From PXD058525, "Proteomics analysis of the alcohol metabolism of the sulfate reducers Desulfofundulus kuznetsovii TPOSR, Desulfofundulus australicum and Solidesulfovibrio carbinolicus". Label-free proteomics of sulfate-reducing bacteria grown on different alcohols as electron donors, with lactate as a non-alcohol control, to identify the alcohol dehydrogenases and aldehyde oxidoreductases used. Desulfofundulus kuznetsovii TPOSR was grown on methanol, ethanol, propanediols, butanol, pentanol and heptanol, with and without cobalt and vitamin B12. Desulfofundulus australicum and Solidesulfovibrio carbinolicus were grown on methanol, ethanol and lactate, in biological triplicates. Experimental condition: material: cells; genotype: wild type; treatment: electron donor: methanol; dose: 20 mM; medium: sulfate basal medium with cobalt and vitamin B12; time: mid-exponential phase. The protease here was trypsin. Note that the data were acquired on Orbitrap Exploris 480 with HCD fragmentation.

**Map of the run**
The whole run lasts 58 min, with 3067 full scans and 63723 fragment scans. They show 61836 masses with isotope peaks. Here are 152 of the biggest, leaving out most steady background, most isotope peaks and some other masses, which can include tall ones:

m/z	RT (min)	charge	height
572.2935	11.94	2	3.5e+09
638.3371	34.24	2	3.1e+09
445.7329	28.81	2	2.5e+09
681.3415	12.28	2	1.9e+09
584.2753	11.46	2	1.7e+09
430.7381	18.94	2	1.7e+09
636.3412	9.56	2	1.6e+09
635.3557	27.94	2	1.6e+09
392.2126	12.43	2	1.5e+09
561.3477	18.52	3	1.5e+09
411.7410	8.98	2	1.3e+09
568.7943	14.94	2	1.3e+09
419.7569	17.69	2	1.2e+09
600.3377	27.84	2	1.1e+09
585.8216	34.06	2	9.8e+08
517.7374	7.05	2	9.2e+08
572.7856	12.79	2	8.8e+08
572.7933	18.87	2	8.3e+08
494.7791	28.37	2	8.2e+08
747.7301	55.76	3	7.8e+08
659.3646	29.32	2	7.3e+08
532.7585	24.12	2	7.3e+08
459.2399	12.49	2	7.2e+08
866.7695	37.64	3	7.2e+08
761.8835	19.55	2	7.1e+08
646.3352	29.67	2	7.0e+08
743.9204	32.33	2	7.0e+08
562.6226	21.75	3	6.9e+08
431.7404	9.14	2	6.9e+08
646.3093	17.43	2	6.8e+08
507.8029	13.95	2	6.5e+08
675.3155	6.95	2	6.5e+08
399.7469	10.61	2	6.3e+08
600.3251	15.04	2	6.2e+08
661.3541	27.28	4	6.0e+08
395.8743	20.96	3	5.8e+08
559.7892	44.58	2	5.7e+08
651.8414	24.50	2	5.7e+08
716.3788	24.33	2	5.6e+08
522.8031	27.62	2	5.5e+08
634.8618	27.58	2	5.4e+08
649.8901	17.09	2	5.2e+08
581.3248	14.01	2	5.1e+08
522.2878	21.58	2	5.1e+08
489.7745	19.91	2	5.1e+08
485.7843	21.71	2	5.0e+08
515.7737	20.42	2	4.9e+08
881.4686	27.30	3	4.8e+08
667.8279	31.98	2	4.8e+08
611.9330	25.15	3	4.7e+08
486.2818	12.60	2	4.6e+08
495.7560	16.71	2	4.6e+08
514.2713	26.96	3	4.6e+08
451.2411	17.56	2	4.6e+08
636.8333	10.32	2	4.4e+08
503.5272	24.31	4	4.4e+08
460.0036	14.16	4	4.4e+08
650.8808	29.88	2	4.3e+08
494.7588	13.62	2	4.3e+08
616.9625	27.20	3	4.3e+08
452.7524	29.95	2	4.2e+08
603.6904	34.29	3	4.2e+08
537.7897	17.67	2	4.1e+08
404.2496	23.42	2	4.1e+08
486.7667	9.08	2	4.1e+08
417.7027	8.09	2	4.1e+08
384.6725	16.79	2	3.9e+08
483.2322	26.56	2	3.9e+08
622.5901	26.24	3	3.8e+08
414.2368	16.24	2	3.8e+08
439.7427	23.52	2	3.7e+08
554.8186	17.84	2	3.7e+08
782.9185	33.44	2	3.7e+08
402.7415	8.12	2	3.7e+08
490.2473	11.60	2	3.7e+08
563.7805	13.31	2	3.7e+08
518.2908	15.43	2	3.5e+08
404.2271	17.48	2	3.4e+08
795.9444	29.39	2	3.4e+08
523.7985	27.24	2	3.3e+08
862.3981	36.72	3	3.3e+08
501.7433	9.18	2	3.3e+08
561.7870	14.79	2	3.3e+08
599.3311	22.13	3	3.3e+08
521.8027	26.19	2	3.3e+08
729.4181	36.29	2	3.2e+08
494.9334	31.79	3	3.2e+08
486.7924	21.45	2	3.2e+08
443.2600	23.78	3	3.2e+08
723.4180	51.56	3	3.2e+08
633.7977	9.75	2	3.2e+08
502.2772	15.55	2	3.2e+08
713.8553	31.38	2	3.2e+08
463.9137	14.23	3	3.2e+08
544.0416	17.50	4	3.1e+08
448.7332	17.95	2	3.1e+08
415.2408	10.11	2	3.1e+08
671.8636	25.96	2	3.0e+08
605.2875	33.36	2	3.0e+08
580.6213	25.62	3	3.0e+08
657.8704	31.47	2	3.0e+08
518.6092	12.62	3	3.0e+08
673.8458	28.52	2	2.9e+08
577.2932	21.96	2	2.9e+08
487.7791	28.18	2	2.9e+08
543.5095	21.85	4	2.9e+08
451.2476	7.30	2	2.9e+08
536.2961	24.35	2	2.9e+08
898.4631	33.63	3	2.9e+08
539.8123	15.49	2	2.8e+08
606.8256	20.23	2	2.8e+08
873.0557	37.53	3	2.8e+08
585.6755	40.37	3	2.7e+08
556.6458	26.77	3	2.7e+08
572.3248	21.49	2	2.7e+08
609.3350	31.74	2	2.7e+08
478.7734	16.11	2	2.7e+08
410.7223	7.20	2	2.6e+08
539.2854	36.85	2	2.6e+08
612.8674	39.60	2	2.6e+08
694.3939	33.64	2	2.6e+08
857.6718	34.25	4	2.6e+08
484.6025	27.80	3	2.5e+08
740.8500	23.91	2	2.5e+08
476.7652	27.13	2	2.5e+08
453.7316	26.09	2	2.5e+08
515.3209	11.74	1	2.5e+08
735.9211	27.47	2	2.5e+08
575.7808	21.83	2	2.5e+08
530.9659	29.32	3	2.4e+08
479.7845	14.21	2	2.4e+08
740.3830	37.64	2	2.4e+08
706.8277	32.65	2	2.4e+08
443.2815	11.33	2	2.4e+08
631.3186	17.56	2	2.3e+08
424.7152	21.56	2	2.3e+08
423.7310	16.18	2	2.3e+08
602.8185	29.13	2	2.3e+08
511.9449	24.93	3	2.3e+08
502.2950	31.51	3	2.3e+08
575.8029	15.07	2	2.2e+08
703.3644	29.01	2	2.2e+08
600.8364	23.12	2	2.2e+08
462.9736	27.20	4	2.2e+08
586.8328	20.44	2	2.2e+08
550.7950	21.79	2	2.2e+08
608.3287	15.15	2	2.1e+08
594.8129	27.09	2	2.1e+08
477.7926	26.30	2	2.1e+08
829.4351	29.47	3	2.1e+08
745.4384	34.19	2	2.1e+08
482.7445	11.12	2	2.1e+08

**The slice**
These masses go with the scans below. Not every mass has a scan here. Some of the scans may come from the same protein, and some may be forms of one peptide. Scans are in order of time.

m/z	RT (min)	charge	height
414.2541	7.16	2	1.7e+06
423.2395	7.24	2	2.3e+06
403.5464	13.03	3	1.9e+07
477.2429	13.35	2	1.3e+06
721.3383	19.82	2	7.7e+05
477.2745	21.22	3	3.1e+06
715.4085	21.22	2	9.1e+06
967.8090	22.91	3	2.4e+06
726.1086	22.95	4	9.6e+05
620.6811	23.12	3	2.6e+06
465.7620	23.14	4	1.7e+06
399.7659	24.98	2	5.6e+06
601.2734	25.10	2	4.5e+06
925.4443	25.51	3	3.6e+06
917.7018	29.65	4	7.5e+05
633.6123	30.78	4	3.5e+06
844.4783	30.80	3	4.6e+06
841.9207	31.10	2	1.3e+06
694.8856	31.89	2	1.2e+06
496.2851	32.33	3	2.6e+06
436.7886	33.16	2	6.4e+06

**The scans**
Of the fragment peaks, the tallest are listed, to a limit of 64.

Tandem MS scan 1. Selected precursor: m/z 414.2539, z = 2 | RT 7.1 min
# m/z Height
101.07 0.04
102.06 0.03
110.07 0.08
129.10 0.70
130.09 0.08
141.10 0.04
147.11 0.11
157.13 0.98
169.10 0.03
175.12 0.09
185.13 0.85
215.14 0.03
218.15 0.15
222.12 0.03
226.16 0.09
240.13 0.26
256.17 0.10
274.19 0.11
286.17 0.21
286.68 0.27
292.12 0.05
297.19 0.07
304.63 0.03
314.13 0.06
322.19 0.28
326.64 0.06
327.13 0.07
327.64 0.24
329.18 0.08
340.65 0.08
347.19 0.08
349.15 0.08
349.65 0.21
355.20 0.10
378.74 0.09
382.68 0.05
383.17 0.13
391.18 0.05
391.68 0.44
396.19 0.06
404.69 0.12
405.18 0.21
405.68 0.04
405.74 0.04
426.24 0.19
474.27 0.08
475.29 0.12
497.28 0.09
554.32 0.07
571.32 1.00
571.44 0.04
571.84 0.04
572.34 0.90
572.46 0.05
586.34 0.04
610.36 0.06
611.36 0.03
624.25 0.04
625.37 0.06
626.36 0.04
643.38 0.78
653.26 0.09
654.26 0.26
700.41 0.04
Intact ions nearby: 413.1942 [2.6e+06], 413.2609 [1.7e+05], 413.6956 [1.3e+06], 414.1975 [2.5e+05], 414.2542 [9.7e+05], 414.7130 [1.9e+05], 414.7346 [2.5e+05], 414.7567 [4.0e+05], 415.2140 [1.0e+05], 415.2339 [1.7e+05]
Top candidate: ALAPKEAK (secure)
Source protein: Probable periplasmic serine endoprotease DegP-like (C3Y92_07075, A0A4P6HKI1, Solidesulfovibrio carbinolicus)
Interpreted peaks:
| m/z | ion |
|---|---|
| 157.13 | a2 |
| 572.34 | y5 |
| 185.13 | b2 |
| 643.38 | y6 |
| 129.10 | y1-H2O |
| 322.19 | y6^2 |
| 286.68 | y5^2 |
| 426.24 | internal APKE |
| 218.15 | y2 |
| 475.29 | y4 |
| 147.11 | y1 |
| 355.20 | internal PKE |
| 256.17 | b3 |
| 226.16 | internal PK |
| 378.74 | y7^2 |
| 329.18 | y3-H2O |
| 130.09 | y1-NH3 |
| 347.19 | y3 |
| 297.19 | internal APK |
| 610.36 | b6 |
| 625.37 | y6-H2O |
| 141.10 | internal AP-CO |
| 626.36 | y6-NH3 |
| 405.74 | parent-NH3^2 |
| 102.06 | E immonium |
| 169.10 | internal AP |

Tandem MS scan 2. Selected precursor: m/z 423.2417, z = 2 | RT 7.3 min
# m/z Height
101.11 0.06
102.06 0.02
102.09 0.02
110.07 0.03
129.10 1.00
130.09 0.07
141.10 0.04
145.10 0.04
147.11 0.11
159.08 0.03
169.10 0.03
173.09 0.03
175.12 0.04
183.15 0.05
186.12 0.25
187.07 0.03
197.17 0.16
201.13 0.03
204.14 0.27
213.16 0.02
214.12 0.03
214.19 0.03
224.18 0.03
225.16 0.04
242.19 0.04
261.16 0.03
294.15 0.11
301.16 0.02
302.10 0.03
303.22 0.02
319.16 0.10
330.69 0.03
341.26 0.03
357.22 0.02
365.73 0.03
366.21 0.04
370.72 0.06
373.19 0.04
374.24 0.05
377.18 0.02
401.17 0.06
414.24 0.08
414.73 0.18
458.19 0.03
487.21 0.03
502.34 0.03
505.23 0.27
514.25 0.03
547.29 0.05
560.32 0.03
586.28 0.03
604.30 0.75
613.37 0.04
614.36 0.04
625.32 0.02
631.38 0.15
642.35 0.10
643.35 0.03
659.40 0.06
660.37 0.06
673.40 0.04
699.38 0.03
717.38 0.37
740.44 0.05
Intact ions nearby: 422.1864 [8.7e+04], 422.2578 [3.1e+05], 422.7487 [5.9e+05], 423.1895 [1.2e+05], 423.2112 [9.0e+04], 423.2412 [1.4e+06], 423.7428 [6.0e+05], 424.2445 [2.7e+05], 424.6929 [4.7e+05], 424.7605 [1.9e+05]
Top candidate: KIVGEDGK (secure)
Source protein: Probable periplasmic serine endoprotease DegP-like (C3Y92_07075, A0A4P6HKI1, Solidesulfovibrio carbinolicus)
Interpreted peaks:
| m/z | ion |
|---|---|
| 129.10 | y1-H2O |
| 604.30 | y6 |
| 717.38 | y7 |
| 204.14 | y2 |
| 505.23 | y5 |
| 186.12 | y2-H2O |
| 414.73 | parent-NH3^2 |
| 147.11 | y1 |
| 319.16 | y3 |
| 642.35 | b6 |
| 414.24 | parent-H2O^2 |
| 130.09 | y1-NH3 |
| 101.11 | a1 |
| 401.17 | internal VGED |
| 242.19 | b2 |
| 225.16 | b2-NH3 |
| 187.07 | internal GE |
| 214.19 | a2 |
| 224.18 | b2-H2O |
| 302.10 | internal GED |
| 341.26 | b3 |
| 586.28 | y6-H2O |
| 487.21 | y5-H2O |
| 159.08 | internal GE-CO |
| 699.38 | b7 |
| 625.32 | b6-NH3 |
| 213.16 | internal IV |
| 301.16 | y3-H2O |
| 102.06 | E immonium |

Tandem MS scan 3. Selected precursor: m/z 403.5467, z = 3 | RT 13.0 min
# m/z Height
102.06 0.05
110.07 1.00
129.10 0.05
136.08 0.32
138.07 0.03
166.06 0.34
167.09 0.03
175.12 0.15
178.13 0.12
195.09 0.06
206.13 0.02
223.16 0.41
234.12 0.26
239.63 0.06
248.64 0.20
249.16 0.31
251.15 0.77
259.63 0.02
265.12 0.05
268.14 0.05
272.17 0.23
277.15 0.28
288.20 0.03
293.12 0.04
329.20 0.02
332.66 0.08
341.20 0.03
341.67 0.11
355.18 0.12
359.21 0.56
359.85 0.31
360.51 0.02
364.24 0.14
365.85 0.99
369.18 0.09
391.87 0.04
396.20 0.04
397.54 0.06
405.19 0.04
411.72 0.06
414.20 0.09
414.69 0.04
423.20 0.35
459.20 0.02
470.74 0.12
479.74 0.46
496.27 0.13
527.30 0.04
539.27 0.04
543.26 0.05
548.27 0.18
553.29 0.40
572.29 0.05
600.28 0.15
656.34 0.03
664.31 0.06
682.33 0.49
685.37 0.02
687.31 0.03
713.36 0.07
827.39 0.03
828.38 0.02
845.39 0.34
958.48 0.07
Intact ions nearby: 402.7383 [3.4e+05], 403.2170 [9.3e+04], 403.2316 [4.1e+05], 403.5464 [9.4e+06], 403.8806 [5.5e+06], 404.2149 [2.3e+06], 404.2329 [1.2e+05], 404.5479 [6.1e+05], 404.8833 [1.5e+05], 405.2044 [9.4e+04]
Top candidate: LHLYEGHSPR (secure)
Source protein: Purine nucleoside phosphorylase (C3Y92_14730, A0A4P6HMJ1, Solidesulfovibrio carbinolicus)
Interpreted peaks:
| m/z | ion |
|---|---|
| 110.07 | H immonium |
| 365.85 | y9^3 |
| 251.15 | b2 |
| 359.21 | y3 |
| 682.33 | y6 |
| 479.74 | y8^2 |
| 223.16 | a2 |
| 553.29 | y5 |
| 423.20 | y7^2 |
| 845.39 | y7 |
| 136.08 | Y immonium |
| 277.15 | y5^2 |
| 272.17 | y2 |
| 248.64 | y4^2 |
| 548.27 | y9^2 |
| 175.12 | y1 |
| 364.24 | b3 |
| 496.27 | y4 |
| 470.74 | y8-H2O^2 |
| 341.67 | y6^2 |
| 332.66 | y6-H2O^2 |
| 958.48 | y8 |
| 713.36 | b6 |
| 239.63 | y4-H2O^2 |
| 664.31 | y6-H2O |
| 397.54 | parent-H2O^3 |
| 195.09 | internal GH |
| 265.12 | internal YE-CO |
| 543.26 | internal HLYE |
| 102.06 | E immonium |
| 268.14 | y5-H2O^2 |
| 527.30 | b4 |
| 293.12 | internal YE |
| 539.27 | y9-H2O^2 |
| 167.09 | internal GH-CO |
| 656.34 | b5 |
| 827.39 | y7-H2O |
| 341.20 | y3-H2O |
| 685.37 | a6 |

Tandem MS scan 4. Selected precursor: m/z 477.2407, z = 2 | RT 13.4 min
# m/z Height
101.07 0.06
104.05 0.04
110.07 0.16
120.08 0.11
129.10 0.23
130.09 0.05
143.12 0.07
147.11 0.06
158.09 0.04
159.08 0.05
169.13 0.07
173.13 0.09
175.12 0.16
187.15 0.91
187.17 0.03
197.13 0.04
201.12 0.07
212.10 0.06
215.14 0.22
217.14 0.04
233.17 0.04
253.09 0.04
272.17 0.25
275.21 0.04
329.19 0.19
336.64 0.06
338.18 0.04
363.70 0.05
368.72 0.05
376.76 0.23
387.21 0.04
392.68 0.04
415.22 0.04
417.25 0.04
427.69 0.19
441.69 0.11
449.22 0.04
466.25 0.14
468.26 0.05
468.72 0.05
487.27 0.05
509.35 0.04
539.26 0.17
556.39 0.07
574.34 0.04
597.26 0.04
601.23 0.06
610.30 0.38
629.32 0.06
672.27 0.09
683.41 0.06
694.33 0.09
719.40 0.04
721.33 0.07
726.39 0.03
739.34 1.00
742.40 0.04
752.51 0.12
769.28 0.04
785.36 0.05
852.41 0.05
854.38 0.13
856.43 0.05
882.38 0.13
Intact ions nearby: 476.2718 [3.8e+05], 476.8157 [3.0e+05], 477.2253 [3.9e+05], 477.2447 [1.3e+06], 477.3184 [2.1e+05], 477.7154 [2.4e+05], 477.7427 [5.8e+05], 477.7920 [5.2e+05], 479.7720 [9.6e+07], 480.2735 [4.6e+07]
Top candidate: TLEASNYR (secure)
Source protein: Lytic murein transglycosylase (C3Y92_17250, A0A4P6HQA3, Solidesulfovibrio carbinolicus)
Interpreted peaks:
| m/z | ion |
|---|---|
| 739.34 | y6 |
| 187.15 | a2 |
| 610.30 | y5 |
| 215.14 | b2 |
| 539.26 | y4 |
| 175.12 | y1 |
| 721.33 | y6-H2O |
| 159.08 | internal AS |
| 468.72 | parent-NH3^2 |
| 197.13 | b2-H2O |
| 338.18 | y2 |
| 158.09 | y1-NH3 |
| 415.22 | b4 |

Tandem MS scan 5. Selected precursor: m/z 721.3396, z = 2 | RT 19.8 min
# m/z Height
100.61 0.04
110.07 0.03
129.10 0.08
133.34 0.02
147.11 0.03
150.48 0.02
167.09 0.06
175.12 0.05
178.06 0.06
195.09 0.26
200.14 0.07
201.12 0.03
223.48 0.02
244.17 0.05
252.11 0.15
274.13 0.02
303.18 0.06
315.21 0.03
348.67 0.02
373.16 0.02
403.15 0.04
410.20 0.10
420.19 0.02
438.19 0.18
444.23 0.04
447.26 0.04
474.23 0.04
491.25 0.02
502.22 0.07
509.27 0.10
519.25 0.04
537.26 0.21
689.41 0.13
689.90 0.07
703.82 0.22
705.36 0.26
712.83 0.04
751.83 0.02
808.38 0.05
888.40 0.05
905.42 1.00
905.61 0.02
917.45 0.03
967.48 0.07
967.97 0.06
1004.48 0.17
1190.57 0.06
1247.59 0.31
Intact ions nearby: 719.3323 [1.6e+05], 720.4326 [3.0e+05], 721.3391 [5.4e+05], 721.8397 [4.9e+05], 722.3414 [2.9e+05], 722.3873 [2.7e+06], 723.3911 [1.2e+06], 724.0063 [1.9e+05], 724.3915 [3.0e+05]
Top candidate: GHGWVPGMTSEQR (secure)
Source protein: Lytic murein transglycosylase (C3Y92_17250, A0A4P6HQA3, Solidesulfovibrio carbinolicus)
Interpreted peaks:
| m/z | ion |
|---|---|
| 905.42 | y8 |
| 1247.59 | y11 |
| 195.09 | b2 |
| 537.26 | b5 |
| 438.19 | b4 |
| 1004.48 | y9 |
| 252.11 | b3 |
| 509.27 | a5 |
| 410.20 | a4 |
| 502.22 | y4-NH3 |
| 1190.57 | y10 |
| 167.09 | a2 |
| 303.18 | y2 |
| 175.12 | y1 |
| 888.40 | y8-NH3 |
| 808.38 | y7 |
| 519.25 | y4 |
| 712.83 | parent-NH3^2 |
| 110.07 | H immonium |
| 420.19 | b4-H2O |

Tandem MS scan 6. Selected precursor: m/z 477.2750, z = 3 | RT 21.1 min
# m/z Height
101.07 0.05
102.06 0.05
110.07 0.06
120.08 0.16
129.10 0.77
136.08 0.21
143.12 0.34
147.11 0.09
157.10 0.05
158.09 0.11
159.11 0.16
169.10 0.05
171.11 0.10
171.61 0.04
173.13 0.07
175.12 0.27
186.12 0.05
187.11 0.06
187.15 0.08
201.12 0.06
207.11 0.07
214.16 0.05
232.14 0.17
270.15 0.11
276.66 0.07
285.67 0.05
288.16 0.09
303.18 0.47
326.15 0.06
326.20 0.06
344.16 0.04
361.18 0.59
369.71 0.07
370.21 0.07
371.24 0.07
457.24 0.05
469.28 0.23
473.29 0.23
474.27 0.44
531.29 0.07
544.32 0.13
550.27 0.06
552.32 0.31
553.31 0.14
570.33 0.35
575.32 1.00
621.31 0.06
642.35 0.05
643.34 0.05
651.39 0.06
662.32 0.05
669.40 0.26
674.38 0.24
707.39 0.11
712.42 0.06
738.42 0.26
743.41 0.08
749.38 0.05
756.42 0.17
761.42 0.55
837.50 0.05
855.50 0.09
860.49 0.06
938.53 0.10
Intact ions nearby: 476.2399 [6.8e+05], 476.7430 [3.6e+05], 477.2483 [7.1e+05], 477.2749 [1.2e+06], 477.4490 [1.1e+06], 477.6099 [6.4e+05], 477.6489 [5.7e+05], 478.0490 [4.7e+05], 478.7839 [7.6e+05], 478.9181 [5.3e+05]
Top candidate: KGSPVTVSVTLGER (secure)
Source protein: Probable periplasmic serine endoprotease DegP-like (C3Y92_07075, A0A4P6HKI1, Solidesulfovibrio carbinolicus)
Interpreted peaks:
| m/z | ion |
|---|---|
| 575.32 | y5 |
| 361.18 | y3 |
| 761.42 | y7 |
| 474.27 | y4 |
| 570.33 | b6 |
| 143.12 | internal LG-CO |
| 552.32 | b6-H2O |
| 175.12 | y1 |
| 738.42 | b8-H2O |
| 669.40 | b7 |
| 674.38 | y6 |
| 469.28 | b5 |
| 756.42 | b8 |
| 159.11 | internal VS-CO |
| 158.09 | y1-NH3 |
| 938.53 | b10-H2O |
| 171.11 | internal LG |
| 855.50 | b9 |
| 288.16 | y5^2 |
| 743.41 | y7-H2O |
| 370.21 | b4 |
| 173.13 | internal VT-CO |
| 276.66 | b6-H2O^2 |
| 369.71 | b8-H2O^2 |
| 201.12 | internal VT |
| 187.11 | internal VS |
| 860.49 | y8 |
| 651.39 | b7-H2O |
| 326.20 | b7-H2O^2 |
| 285.67 | b6^2 |
| 457.24 | y4-NH3 |
| 642.35 | y13-H2O^2 |
| 169.10 | b2-NH3 |
| 102.06 | E immonium |
| 186.12 | b2 |
| 344.16 | y3-NH3 |

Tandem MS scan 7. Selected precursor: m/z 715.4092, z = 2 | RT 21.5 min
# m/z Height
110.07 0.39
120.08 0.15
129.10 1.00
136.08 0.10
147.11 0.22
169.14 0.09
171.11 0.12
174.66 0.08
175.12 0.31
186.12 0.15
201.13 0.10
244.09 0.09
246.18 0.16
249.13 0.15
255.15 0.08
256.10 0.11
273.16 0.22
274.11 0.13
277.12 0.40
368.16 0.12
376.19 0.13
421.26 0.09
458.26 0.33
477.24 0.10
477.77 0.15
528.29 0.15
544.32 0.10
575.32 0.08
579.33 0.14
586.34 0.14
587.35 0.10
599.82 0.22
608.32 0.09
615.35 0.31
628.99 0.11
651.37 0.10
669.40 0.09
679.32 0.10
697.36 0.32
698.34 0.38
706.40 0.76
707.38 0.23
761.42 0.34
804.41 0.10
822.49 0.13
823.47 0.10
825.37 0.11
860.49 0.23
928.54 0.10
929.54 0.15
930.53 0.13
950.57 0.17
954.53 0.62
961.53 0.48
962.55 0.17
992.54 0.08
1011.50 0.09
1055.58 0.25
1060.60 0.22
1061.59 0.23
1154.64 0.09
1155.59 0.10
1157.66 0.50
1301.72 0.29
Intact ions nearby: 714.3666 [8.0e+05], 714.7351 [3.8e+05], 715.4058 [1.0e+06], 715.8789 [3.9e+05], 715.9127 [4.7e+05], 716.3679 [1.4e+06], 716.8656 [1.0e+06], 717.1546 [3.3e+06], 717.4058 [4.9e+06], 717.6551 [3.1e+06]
The same neutral mass as scan 6, in a different charge state and at about the same time. Shared peaks include scan 6's b2, b7, y1, y5, y7 and y8.
Top candidate: KGSPVTVSVTLGER (secure)
Source protein: Probable periplasmic serine endoprotease DegP-like (C3Y92_07075, A0A4P6HKI1, Solidesulfovibrio carbinolicus)
Interpreted peaks:
| m/z | ion |
|---|---|
| 706.40 | parent-H2O^2 |
| 1157.66 | y11 |
| 961.53 | y9 |
| 761.42 | y7 |
| 175.12 | y1 |
| 1301.72 | y13 |
| 860.49 | y8 |
| 273.16 | b3 |
| 1060.60 | y10 |
| 186.12 | b2 |
| 579.33 | y11^2 |
| 651.37 | y13^2 |
| 669.40 | b7 |
| 255.15 | b3-H2O |
| 575.32 | y5 |
Further peaks fit a co-eluting peptide: FEVTPELPKDQK [z=2] - y1 147.11, b2 277.12, b4 477.24, y8 954.53, y9 1055.58, y10 1154.64

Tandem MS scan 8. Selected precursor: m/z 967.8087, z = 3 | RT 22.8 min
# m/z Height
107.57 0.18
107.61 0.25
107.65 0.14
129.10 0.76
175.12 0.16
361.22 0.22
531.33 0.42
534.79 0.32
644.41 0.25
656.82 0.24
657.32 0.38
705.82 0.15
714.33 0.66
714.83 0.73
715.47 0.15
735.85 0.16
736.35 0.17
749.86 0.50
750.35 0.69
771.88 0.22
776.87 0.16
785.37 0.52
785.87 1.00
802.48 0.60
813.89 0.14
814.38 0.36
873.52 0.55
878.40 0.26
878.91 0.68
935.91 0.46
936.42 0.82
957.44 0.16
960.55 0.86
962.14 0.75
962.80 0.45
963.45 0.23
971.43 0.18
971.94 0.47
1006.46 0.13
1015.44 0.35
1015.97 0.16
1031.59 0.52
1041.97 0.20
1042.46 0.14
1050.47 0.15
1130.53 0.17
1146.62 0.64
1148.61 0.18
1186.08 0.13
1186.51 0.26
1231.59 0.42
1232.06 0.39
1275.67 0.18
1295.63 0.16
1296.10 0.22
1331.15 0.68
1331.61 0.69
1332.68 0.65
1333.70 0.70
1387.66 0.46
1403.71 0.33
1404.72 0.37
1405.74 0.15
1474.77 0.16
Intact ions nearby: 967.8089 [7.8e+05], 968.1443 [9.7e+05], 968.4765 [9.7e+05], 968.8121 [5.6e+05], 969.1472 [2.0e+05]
Top candidate: KLAQGGRGQGDEDDAAGEDASASALGLSVR (secure)
Source protein: Probable periplasmic serine endoprotease DegP-like (C3Y92_07075, A0A4P6HKI1, Solidesulfovibrio carbinolicus)
Interpreted peaks:
| m/z | ion |
|---|---|
| 960.55 | y10 |
| 962.14 | parent-NH3^3 |
| 714.83 | b14^2 M+1 |
| 750.35 | b15^2 M+1 |
| 714.33 | b14^2 |
| 1332.68 | y14 |
| 1146.62 | y12 |
| 802.48 | y8 |
| 873.52 | y9 |
| 785.37 | b16^2 |
| 1031.59 | y11 |
| 749.86 | b15^2 |
| 935.91 | b19^2 |
| 531.33 | y5 |
| 1404.72 | y15 M+1 |
| 1403.71 | y15 |
| 534.79 | b11^2 |
| 878.40 | b18^2 |
| 644.41 | y6 |
| 656.82 | b13^2 |
| 361.22 | y3 |
| 1041.97 | b22-NH3^2 |
| 1275.67 | y13 |
| 971.43 | b20^2 |
| 776.87 | b16-NH3^2 |
| 1474.77 | y16 |
| 1295.63 | b13-NH3 |
| 175.12 | y1 |
| 1050.47 | b22^2 |
| 705.82 | b14-NH3^2 |
| 813.89 | b17^2 |
| 1006.46 | b21-NH3^2 |

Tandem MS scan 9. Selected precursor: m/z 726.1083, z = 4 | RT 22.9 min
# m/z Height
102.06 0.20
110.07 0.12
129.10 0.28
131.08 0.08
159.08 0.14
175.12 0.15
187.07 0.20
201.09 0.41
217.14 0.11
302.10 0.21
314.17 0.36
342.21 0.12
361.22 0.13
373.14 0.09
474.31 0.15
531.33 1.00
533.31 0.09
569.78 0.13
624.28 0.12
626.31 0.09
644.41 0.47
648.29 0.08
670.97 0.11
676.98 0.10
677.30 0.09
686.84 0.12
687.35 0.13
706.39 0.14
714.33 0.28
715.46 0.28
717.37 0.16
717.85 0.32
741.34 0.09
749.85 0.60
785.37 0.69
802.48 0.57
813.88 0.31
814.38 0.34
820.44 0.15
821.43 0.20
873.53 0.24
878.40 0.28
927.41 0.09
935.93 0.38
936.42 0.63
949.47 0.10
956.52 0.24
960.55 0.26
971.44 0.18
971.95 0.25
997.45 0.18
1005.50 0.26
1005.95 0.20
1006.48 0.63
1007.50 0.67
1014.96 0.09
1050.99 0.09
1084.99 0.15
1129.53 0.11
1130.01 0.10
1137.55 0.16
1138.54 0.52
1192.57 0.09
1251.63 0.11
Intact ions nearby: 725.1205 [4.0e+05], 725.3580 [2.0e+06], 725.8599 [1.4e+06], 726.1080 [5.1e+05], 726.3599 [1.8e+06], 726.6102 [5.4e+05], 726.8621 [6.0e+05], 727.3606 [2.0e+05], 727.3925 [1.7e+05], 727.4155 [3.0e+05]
Same neutral mass as scan 8, in a different charge state and at about the same time. Shared peaks include scan 8's b20^2, y1, y3, y5, y6, y8, y9 and y10.
Top candidate: KLAQGGRGQGDEDDAAGEDASASALGLSVR (secure)
Source protein: Probable periplasmic serine endoprotease DegP-like (C3Y92_07075, A0A4P6HKI1, Solidesulfovibrio carbinolicus)
Interpreted peaks:
| m/z | ion |
|---|---|
| 531.33 | y5 |
| 785.37 | b16^2 |
| 749.85 | b15^2 |
| 802.48 | y8 |
| 644.41 | y6 |
| 935.93 | b19^2 |
| 814.38 | b17^2 M+1 |
| 813.88 | b17^2 |
| 715.46 | y7 |
| 878.40 | b18^2 |
| 714.33 | b14^2 |
| 960.55 | y10 |
| 971.95 | b20^2 M+1 |
| 873.53 | y9 |
| 302.10 | internal GDE |
| 187.07 | internal DA |
| 1005.95 | b21-H2O^2 |
| 102.06 | E immonium |
| 971.44 | b20^2 |
| 1084.99 | b23-H2O^2 |
| 474.31 | y4 |
| 175.12 | y1 |
| 159.08 | internal AS |
| 361.22 | y3 |
| 624.28 | b19^3 |
| 1129.53 | b24^2 |
| 676.98 | b21^3 |
| 1014.96 | b21^2 |
| 741.34 | b15-NH3^2 |
| 927.41 | b19-NH3^2 |
| 373.14 | internal DDAA |
| 131.08 | internal AS-CO |

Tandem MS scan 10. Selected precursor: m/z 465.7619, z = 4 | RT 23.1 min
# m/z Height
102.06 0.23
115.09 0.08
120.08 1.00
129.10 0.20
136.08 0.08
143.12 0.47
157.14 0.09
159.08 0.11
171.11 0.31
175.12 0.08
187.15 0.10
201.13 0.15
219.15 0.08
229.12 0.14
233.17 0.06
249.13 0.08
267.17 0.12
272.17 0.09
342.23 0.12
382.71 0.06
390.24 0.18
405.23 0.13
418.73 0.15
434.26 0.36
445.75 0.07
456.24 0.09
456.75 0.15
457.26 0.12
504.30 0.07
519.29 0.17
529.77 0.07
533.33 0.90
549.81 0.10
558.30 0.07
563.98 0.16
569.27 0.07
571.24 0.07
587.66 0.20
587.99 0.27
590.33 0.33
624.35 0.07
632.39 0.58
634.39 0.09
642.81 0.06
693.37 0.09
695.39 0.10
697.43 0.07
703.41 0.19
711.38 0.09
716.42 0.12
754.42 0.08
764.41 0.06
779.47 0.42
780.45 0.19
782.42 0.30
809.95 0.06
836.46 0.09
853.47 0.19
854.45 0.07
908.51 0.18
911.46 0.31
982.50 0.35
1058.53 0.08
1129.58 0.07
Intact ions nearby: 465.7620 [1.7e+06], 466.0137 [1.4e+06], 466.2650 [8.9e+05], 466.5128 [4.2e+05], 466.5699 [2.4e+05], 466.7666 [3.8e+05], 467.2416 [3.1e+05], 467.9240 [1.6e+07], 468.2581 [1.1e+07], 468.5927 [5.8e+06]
Top candidate: VAAIRPGESAEFVVMRK (secure)
Source protein: Probable periplasmic serine endoprotease DegP-like (C3Y92_07075, A0A4P6HKI1, Solidesulfovibrio carbinolicus)
Interpreted peaks:
| m/z | ion |
|---|---|
| 120.08 | F immonium |
| 533.33 | y4 |
| 632.39 | y5 |
| 143.12 | a2 |
| 779.47 | y6 |
| 434.26 | y3 |
| 171.11 | b2 |
| 587.99 | y16^3 M+1 |
| 102.06 | E immonium |
| 129.10 | y1-H2O |
| 587.66 | y16^3 |
| 908.51 | y7 |
| 390.24 | y6^2 |
| 563.98 | y15^3 |
| 267.17 | y4^2 |
| 159.08 | internal SA |
| 836.46 | y15-H2O^2 |
| 445.75 | y7-H2O^2 |
| 571.24 | internal PGESAE |
| 809.95 | y14^2 |

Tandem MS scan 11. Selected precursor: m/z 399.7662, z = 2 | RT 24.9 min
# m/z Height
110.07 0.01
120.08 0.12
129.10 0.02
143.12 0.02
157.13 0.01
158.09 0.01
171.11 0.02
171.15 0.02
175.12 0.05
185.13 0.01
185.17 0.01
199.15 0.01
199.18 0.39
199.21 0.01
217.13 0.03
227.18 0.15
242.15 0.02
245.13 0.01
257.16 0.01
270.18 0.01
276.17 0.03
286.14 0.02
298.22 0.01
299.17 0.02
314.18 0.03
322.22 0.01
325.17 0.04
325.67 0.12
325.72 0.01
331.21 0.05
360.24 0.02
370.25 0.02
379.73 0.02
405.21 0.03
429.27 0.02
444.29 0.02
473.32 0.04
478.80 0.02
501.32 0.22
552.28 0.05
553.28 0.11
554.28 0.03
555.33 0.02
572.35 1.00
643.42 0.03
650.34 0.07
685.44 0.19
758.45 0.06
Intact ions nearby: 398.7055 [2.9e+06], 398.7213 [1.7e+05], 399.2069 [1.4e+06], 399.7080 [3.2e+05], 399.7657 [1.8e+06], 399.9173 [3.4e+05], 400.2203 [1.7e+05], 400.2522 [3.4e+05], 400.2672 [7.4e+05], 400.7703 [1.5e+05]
Top candidate: LLAGLGVR (secure)
Source protein: Purine nucleoside phosphorylase (C3Y92_14730, A0A4P6HMJ1, Solidesulfovibrio carbinolicus)
Interpreted peaks:
| m/z | ion |
|---|---|
| 572.35 | y6 |
| 199.18 | a2 |
| 501.32 | y5 |
| 685.44 | y7 |
| 227.18 | b2 |
| 175.12 | y1 |
| 331.21 | y3 |
| 314.18 | y3-NH3 |
| 444.29 | y4 |
| 555.33 | y6-NH3 |
| 143.12 | internal GL-CO |
| 242.15 | internal LAG |
| 171.11 | internal GL |
| 299.17 | internal AGLG |
| 298.22 | b3 |
| 270.18 | internal LGV |
| 185.13 | internal LA |
| 158.09 | y1-NH3 |
| 157.13 | internal LA-CO |
| 257.16 | y2-NH3 |

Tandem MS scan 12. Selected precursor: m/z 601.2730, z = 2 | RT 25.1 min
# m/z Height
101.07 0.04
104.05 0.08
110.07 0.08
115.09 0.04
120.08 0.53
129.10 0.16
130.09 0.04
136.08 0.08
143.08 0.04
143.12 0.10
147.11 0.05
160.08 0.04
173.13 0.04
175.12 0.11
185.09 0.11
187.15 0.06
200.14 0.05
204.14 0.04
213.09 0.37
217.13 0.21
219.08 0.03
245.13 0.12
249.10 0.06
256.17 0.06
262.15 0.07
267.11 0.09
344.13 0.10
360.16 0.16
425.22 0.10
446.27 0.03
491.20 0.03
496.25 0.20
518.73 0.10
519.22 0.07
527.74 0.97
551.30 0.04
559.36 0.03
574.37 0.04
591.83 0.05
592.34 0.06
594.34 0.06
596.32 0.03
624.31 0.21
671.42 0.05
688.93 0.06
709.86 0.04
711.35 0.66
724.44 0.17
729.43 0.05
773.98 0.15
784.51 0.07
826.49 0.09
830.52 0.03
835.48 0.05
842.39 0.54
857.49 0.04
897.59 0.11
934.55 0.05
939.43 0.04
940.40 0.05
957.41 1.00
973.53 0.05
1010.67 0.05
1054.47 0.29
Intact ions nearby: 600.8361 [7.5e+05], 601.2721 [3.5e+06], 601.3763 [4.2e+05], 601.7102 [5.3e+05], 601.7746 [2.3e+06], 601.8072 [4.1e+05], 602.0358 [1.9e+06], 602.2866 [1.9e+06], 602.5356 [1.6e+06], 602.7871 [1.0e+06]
Top candidate: FPDMSQAYSR (secure)
Source protein: Purine nucleoside phosphorylase (C3Y92_14730, A0A4P6HMJ1, Solidesulfovibrio carbinolicus)
Interpreted peaks:
| m/z | ion |
|---|---|
| 957.41 | y8 |
| 527.74 | y9^2 |
| 711.35 | y6 |
| 842.39 | y7 |
| 120.08 | F immonium |
| 213.09 | internal PD |
| 1054.47 | y9 |
| 624.31 | y5 |
| 217.13 | a2 |
| 496.25 | y4 |
| 360.16 | b3 |
| 245.13 | b2 |
| 175.12 | y1 |
| 185.09 | internal PD-CO |
| 425.22 | y3 |
| 518.73 | y9-H2O^2 |
| 344.13 | internal PDM |
| 136.08 | Y immonium |
| 104.05 | M immonium |
| 519.22 | y9-NH3^2 |
| 262.15 | y2 |
| 940.40 | b8 |
| 101.07 | Q immonium |
| 491.20 | b4 |
| 219.08 | internal MS |

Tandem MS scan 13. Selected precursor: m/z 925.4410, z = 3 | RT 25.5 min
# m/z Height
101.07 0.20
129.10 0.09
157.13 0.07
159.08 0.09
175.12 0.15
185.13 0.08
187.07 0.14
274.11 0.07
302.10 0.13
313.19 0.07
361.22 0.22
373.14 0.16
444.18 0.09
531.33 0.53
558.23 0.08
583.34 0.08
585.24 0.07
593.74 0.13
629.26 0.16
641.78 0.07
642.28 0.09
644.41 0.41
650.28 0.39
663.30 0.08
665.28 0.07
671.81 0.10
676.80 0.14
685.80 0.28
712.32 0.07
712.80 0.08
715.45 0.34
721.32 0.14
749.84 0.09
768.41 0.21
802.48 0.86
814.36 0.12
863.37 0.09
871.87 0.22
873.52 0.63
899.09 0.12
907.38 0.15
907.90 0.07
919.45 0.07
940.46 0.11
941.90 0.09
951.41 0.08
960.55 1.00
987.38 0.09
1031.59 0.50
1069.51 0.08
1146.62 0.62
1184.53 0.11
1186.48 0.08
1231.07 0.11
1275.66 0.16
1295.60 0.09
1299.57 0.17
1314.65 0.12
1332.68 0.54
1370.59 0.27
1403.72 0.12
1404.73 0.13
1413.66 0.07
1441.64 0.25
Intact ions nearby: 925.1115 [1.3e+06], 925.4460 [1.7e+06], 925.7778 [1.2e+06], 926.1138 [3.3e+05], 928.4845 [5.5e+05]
Top candidate: LAQGGRGQGDEDDAAGEDASASALGLSVR picked at isotope +1 (secure)
Source protein: Probable periplasmic serine endoprotease DegP-like (C3Y92_07075, A0A4P6HKI1, Solidesulfovibrio carbinolicus)
Interpreted peaks:
| m/z | ion |
|---|---|
| 960.55 | y10 |
| 802.48 | y8 |
| 873.52 | y9 |
| 1146.62 | y12 |
| 1332.68 | y14 |
| 531.33 | y5 |
| 1031.59 | y11 |
| 644.41 | y6 |
| 650.28 | b13^2 |
| 715.45 | y7 |
| 685.80 | b14^2 |
| 1370.59 | b14 |
| 1441.64 | b15 |
| 361.22 | y3 |
| 871.87 | b18^2 |
| 768.41 | b8 |
| 101.07 | Q immonium |
| 1299.57 | b13 |
| 373.14 | internal DDAA |
| 1275.66 | y13 |
| 175.12 | y1 |
| 907.38 | b19^2 |
| 187.07 | internal DA |
| 721.32 | b15^2 |
| 676.80 | b14-H2O^2 |
| 302.10 | internal GDE |
| 1404.73 | y15 M+1 |
| 814.36 | b17^2 |
| 1403.72 | y15 |
| 1231.07 | y26^2 |
| 940.46 | b10 |
| 1184.53 | b12 |
| 941.90 | b20-H2O^2 |
| 642.28 | b13-NH3^2 M+1 |
| 749.84 | b16^2 |
| 159.08 | internal AS |
| 712.80 | b15-NH3^2 |
| 1069.51 | b11 |
| 185.13 | b2 |
| 583.34 | b6 |
| 157.13 | a2 |
| 313.19 | b3 |
| 641.78 | b13-NH3^2 |
| 274.11 | internal DAS |
| 712.32 | b15-H2O^2 |

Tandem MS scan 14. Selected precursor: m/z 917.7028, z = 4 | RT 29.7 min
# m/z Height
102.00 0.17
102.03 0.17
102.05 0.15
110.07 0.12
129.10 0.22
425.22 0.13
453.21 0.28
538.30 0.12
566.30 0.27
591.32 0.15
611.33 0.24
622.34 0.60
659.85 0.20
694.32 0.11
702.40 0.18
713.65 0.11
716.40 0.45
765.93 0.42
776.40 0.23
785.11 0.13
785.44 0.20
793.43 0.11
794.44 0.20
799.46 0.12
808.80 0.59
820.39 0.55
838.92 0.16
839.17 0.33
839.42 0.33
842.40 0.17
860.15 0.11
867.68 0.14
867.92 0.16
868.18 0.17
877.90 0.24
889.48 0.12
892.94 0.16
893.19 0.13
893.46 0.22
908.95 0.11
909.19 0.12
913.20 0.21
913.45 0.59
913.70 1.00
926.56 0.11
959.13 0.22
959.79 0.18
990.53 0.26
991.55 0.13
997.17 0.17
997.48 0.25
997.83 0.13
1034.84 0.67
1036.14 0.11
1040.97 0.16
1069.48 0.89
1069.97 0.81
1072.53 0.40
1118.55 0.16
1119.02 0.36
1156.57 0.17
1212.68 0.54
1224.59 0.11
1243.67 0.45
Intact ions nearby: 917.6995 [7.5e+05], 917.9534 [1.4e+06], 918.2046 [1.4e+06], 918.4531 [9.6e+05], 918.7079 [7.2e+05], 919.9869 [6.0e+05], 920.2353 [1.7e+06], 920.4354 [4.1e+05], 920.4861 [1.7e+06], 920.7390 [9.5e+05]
Top candidate: VTDHINLTGRNPLVGPNDDGAGPRFPDMSQAYSR (probable)
Source protein: Purine nucleoside phosphorylase (C3Y92_14730, A0A4P6HMJ1, Solidesulfovibrio carbinolicus)
Interpreted peaks:
| m/z | ion |
|---|---|
| 913.70 | parent-NH3^4 M+1 |
| 1069.48 | y20^2 |
| 1034.84 | y29^3 |
| 913.45 | parent-NH3^4 |
| 820.39 | y15^2 |
| 716.40 | b13^2 |
| 765.93 | b14^2 |
| 1072.53 | y30^3 |
| 1119.02 | y21^2 |
| 839.42 | y31^4 M+2 |
| 839.17 | y31^4 M+1 |
| 453.21 | b4 |
| 566.30 | b5 |
| 877.90 | y16^2 |
| 611.33 | b11^2 |
| 776.40 | b7-NH3 |
| 959.13 | y27^3 |
| 913.20 | parent-H2O^4 |
| 659.85 | b12^2 |
| 794.44 | b15^2 |
| 842.40 | y7 |
| 1156.57 | y32^3 |
| 1040.97 | y19^2 |
| 892.94 | y33^4 |
| 838.92 | y31^4 |
| 867.68 | y32^4 |
| 425.22 | y3 |
| 893.19 | y33^4 M+1 |
| 110.07 | H immonium |
| 538.30 | a5 |
| 793.43 | b7 |
| 694.32 | y19^3 |

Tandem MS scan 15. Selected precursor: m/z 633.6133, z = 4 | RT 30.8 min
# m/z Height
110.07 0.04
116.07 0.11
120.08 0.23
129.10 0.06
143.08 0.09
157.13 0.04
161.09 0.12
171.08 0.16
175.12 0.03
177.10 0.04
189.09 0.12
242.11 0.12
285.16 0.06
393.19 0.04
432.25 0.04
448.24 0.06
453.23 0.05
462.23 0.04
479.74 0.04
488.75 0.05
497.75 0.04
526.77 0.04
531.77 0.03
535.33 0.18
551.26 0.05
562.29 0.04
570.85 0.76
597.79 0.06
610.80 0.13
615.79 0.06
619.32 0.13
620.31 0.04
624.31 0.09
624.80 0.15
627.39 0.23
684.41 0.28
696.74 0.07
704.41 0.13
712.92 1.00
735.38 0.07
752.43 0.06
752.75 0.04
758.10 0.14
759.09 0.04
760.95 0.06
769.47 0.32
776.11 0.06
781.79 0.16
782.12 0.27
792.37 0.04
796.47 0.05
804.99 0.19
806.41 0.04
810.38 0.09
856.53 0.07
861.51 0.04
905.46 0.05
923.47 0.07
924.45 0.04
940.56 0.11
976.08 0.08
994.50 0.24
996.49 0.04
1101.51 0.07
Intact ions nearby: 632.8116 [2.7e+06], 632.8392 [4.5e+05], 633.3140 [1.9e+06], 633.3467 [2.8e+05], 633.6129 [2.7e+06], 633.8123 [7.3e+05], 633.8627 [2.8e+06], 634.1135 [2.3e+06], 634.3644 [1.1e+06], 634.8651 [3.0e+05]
Top candidate: STAPSHAGTLALGNIAGRPTLLLSGR (secure)
Source protein: Purine nucleoside phosphorylase (C3Y92_14730, A0A4P6HMJ1, Solidesulfovibrio carbinolicus)
Interpreted peaks:
| m/z | ion |
|---|---|
| 712.92 | y14^2 |
| 570.85 | y11^2 |
| 769.47 | y15^2 |
| 684.41 | y13^2 |
| 782.12 | y24^3 M+1 |
| 994.50 | b11 |
| 627.39 | y12^2 |
| 804.99 | y16^2 |
| 535.33 | y10^2 |
| 171.08 | b2-H2O |
| 781.79 | y24^3 |
| 758.10 | y23^3 |
| 704.41 | y14-NH3^2 |
| 242.11 | b3-H2O |
| 161.09 | a2 |
| 189.09 | b2 |
| 940.56 | y19^2 |
| 810.38 | b9 |
| 976.08 | y20^2 |
| 696.74 | y21^3 |
| 923.47 | b10 |
| 856.53 | y8 |
| 760.95 | y15-NH3^2 |
| 285.16 | internal LGN |
| 905.46 | b10-H2O |
| 488.75 | b11-H2O^2 |
| 453.23 | b10-H2O^2 |
| 551.26 | internal PSHAGT |
| 796.47 | y16-NH3^2 |
| 462.23 | b10^2 |
| 792.37 | b9-H2O |
| 432.25 | y4 |
| 110.07 | H immonium |
| 497.75 | b11^2 |
| 393.19 | internal APSH |
| 175.12 | y1 |

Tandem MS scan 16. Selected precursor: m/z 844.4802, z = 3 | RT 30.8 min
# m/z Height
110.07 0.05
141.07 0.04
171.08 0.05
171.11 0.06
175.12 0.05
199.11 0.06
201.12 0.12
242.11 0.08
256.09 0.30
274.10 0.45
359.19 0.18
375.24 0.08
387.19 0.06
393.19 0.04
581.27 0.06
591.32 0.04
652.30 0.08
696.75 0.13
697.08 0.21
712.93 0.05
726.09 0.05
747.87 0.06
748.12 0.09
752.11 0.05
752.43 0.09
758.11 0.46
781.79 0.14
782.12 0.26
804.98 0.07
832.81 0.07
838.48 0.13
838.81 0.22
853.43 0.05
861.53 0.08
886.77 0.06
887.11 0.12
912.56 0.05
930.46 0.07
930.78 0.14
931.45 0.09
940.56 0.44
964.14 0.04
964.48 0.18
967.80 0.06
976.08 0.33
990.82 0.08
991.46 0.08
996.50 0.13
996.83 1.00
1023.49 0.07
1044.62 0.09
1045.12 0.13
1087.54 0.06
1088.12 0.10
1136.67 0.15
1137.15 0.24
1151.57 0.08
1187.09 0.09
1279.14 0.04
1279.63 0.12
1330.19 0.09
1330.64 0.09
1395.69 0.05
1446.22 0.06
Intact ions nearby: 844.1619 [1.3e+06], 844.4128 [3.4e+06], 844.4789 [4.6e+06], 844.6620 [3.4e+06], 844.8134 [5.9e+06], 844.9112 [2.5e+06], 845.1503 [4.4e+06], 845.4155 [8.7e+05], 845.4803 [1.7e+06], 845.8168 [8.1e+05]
The same neutral mass as scan 15, in a different charge state and at about the same time. The peaks in common include scan 15's y1, y14^2, y16^2, y19^2, y20^2, y23^3 and y24^3.
Top candidate: STAPSHAGTLALGNIAGRPTLLLSGR (probable)
Source protein: Purine nucleoside phosphorylase (C3Y92_14730, A0A4P6HMJ1, Solidesulfovibrio carbinolicus)
Interpreted peaks:
| m/z | ion |
|---|---|
| 758.11 | y23^3 |
| 940.56 | y19^2 |
| 976.08 | y20^2 |
| 782.12 | y24^3 M+1 |
| 838.81 | parent-NH3^3 |
| 1136.67 | y23^2 |
| 781.79 | y24^3 |
| 1045.12 | y21^2 M+1 |
| 838.48 | parent-H2O^3 |
| 1088.12 | y22^2 |
| 1044.62 | y21^2 |
| 242.11 | b3-H2O |
| 861.53 | y17^2 |
| 652.30 | b7 |
| 804.98 | y16^2 |
| 581.27 | b6 |
| 175.12 | y1 |
| 712.93 | y14^2 |
| 110.07 | H immonium |
| 171.08 | b2-H2O |
| 393.19 | internal APSH |

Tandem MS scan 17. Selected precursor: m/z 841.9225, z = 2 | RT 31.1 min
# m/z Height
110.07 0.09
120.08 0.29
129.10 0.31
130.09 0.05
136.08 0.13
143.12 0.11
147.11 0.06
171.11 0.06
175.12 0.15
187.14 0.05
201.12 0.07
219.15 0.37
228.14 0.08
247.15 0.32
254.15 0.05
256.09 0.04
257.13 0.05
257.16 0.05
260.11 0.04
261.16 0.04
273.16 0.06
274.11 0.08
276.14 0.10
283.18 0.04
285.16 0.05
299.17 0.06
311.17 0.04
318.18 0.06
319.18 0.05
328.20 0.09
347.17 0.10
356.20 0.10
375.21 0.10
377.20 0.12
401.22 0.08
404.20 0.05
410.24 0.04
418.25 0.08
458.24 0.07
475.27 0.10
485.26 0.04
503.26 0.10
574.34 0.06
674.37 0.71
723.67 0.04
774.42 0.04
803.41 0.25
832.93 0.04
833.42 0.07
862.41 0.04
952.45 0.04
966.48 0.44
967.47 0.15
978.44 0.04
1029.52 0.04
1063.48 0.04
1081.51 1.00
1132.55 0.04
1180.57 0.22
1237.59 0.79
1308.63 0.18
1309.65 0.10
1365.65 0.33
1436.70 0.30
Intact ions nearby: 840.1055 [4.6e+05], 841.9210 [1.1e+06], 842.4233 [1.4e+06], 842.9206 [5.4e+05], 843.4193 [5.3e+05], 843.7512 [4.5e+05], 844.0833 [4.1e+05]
Top candidate: VFAGAGVDYEPSIMAR (secure)
Source protein: Lytic murein transglycosylase (C3Y92_17250, A0A4P6HQA3, Solidesulfovibrio carbinolicus)
Interpreted peaks:
| m/z | ion |
|---|---|
| 1081.51 | y9 |
| 1237.59 | y11 |
| 674.37 | y6 |
| 966.48 | y8 |
| 219.15 | a2 |
| 1365.65 | y13 |
| 247.15 | b2 |
| 1436.70 | y14 |
| 120.08 | F immonium |
| 803.41 | y7 |
| 1180.57 | y10 |
| 1308.63 | y12 |
| 175.12 | y1 |
| 136.08 | Y immonium |
| 377.20 | y3 |
| 503.26 | b6 |
| 375.21 | b4 |
| 276.14 | internal FAG |
| 475.27 | a6 |
| 347.17 | internal FAGA |
| 228.14 | internal AGV |
| 201.12 | internal SI |
| 318.18 | b3 |
| 257.13 | internal AGAG |
| 285.16 | internal GAGV |
| 485.26 | b6-H2O |
| 862.41 | b9-H2O |

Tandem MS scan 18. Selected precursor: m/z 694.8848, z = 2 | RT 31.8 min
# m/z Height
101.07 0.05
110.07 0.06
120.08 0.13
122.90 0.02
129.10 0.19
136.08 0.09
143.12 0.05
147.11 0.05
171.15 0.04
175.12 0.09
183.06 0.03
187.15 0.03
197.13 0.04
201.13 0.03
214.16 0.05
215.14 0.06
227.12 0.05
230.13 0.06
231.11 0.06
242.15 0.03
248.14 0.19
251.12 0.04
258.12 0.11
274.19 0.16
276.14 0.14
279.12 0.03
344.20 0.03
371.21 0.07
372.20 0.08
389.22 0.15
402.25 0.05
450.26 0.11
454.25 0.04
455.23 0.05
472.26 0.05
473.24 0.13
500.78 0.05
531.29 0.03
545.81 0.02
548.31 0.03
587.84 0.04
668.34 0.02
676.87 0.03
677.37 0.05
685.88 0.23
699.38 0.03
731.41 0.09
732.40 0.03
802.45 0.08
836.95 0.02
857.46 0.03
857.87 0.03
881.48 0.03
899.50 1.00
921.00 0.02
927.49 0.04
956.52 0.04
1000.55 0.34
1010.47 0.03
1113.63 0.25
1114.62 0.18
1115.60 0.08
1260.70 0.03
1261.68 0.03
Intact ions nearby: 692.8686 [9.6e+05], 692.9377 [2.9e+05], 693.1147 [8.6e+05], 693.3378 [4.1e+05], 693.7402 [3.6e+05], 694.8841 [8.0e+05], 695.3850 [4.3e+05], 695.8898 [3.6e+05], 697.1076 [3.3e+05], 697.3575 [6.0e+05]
Top candidate: QFLTPASIEAGVR (secure)
Source protein: Lytic murein transglycosylase (C3Y92_17250, A0A4P6HQA3, Solidesulfovibrio carbinolicus)
Interpreted peaks:
| m/z | ion |
|---|---|
| 899.50 | y9 |
| 1000.55 | y10 |
| 1113.63 | y11 |
| 685.88 | parent-H2O^2 |
| 248.14 | a2 |
| 274.19 | y2 |
| 389.22 | b3 |
| 276.14 | b2 |
| 120.08 | F immonium |
| 473.24 | b4-NH3 |
| 450.26 | y9^2 |
| 258.12 | b2-H2O |
| 175.12 | y1 |
| 731.41 | y7 |
| 372.20 | b3-NH3 |
| 802.45 | y8 |
| 371.21 | b3-H2O |
| 215.14 | internal LT |
| 402.25 | y4 |
| 500.78 | y10^2 |
| 101.07 | a1 |
| 472.26 | b4-H2O |
| 197.13 | internal LT-H2O |
| 531.29 | y5 |
| 201.13 | internal SI |
| 881.48 | y9-H2O |
| 1260.70 | y12 |
| 187.15 | internal LT-CO |
| 548.31 | y11-H2O^2 |

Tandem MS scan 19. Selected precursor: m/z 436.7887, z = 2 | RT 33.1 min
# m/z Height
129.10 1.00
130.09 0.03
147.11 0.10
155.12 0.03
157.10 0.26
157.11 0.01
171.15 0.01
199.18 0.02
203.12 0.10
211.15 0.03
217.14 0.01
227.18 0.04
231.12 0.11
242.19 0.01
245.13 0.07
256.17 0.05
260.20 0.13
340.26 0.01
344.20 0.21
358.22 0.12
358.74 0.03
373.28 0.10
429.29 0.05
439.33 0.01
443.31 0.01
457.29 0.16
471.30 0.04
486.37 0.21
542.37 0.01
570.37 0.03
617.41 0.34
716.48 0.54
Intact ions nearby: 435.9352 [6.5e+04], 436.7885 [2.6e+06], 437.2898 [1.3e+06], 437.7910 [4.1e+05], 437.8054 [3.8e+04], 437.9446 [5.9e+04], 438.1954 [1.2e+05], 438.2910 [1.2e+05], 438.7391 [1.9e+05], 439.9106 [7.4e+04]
Top candidate: GVVMLLIK (secure)
Source protein: Probable periplasmic serine endoprotease DegP-like (C3Y92_07075, A0A4P6HKI1, Solidesulfovibrio carbinolicus)
Interpreted peaks:
| m/z | ion |
|---|---|
| 129.10 | a2 |
| 716.48 | y6 |
| 617.41 | y5 |
| 157.10 | b2 |
| 486.37 | y4 |
| 344.20 | internal VML |
| 457.29 | internal VMLL |
| 260.20 | y2 |
| 358.22 | internal MLL |
| 231.12 | internal VM |
| 147.11 | y1 |
| 373.28 | y3 |
| 203.12 | internal VM-CO |
| 245.13 | internal ML |
| 256.17 | b3 |
| 227.18 | internal LL |
| 471.30 | internal MLLI |
| 358.74 | y6^2 |
| 130.09 | y1-NH3 |
| 199.18 | internal LL-CO |
| 217.14 | internal ML-CO |
| 242.19 | y2-H2O |
| 340.26 | internal LLI |

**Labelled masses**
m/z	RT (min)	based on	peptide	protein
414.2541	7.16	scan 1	ALAPKEAK	Probable periplasmic serine endoprotease DegP-like (A0A4P6HKI1)
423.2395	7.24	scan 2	KIVGEDGK	Probable periplasmic serine endoprotease DegP-like (A0A4P6HKI1)
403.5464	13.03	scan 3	LHLYEGHSPR	Purine nucleoside phosphorylase (A0A4P6HMJ1)
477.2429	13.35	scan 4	TLEASNYR	Lytic murein transglycosylase (A0A4P6HQA3)
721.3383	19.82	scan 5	GHGWVPGMTSEQR	Lytic murein transglycosylase (A0A4P6HQA3)
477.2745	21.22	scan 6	KGSPVTVSVTLGER	Probable periplasmic serine endoprotease DegP-like (A0A4P6HKI1)
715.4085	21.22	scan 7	KGSPVTVSVTLGER	Probable periplasmic serine endoprotease DegP-like (A0A4P6HKI1)
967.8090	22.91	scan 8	KLAQGGRGQGDEDDAAGEDASASALGLSVR	Probable periplasmic serine endoprotease DegP-like (A0A4P6HKI1)
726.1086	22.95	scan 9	KLAQGGRGQGDEDDAAGEDASASALGLSVR	Probable periplasmic serine endoprotease DegP-like (A0A4P6HKI1)
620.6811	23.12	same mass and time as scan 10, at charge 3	VAAIRPGESAEFVVMRK	Probable periplasmic serine endoprotease DegP-like (A0A4P6HKI1)
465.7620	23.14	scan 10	VAAIRPGESAEFVVMRK	Probable periplasmic serine endoprotease DegP-like (A0A4P6HKI1)
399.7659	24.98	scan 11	LLAGLGVR	Purine nucleoside phosphorylase (A0A4P6HMJ1)
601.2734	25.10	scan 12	FPDMSQAYSR	Purine nucleoside phosphorylase (A0A4P6HMJ1)
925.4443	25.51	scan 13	LAQGGRGQGDEDDAAGEDASASALGLSVR picked at isotope +1	Probable periplasmic serine endoprotease DegP-like (A0A4P6HKI1)
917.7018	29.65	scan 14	VTDHINLTGRNPLVGPNDDGAGPRFPDMSQAYSR	Purine nucleoside phosphorylase (A0A4P6HMJ1)
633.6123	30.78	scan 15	STAPSHAGTLALGNIAGRPTLLLSGR	Purine nucleoside phosphorylase (A0A4P6HMJ1)
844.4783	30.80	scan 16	STAPSHAGTLALGNIAGRPTLLLSGR	Purine nucleoside phosphorylase (A0A4P6HMJ1)
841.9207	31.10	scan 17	VFAGAGVDYEPSIMAR	Lytic murein transglycosylase (A0A4P6HQA3)
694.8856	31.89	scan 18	QFLTPASIEAGVR	Lytic murein transglycosylase (A0A4P6HQA3)
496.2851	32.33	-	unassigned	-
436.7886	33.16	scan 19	GVVMLLIK	Probable periplasmic serine endoprotease DegP-like (A0A4P6HKI1)

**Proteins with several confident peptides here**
- Scans 1, 2, 6, 7, 8, 9, 10, 13 and 19: 7 peptides of Probable periplasmic serine endoprotease DegP-like (C3Y92_07075, A0A4P6HKI1, Solidesulfovibrio carbinolicus). These scans cover residues 335-364, 368-405, 453-460 and 463-470 of its 486 residues.
- Scans 3, 11, 12, 14, 15 and 16: 5 peptides of Purine nucleoside phosphorylase (C3Y92_14730, A0A4P6HMJ1, Solidesulfovibrio carbinolicus). These scans cover residues 58-93, 101-108 and 131-164 of its 274 residues.
- Scans 4, 5, 17 and 18: 4 peptides of Lytic murein transglycosylase (C3Y92_17250, A0A4P6HQA3, Solidesulfovibrio carbinolicus). These scans cover residues 77-92, 112-132 and 288-300 of its 330 residues.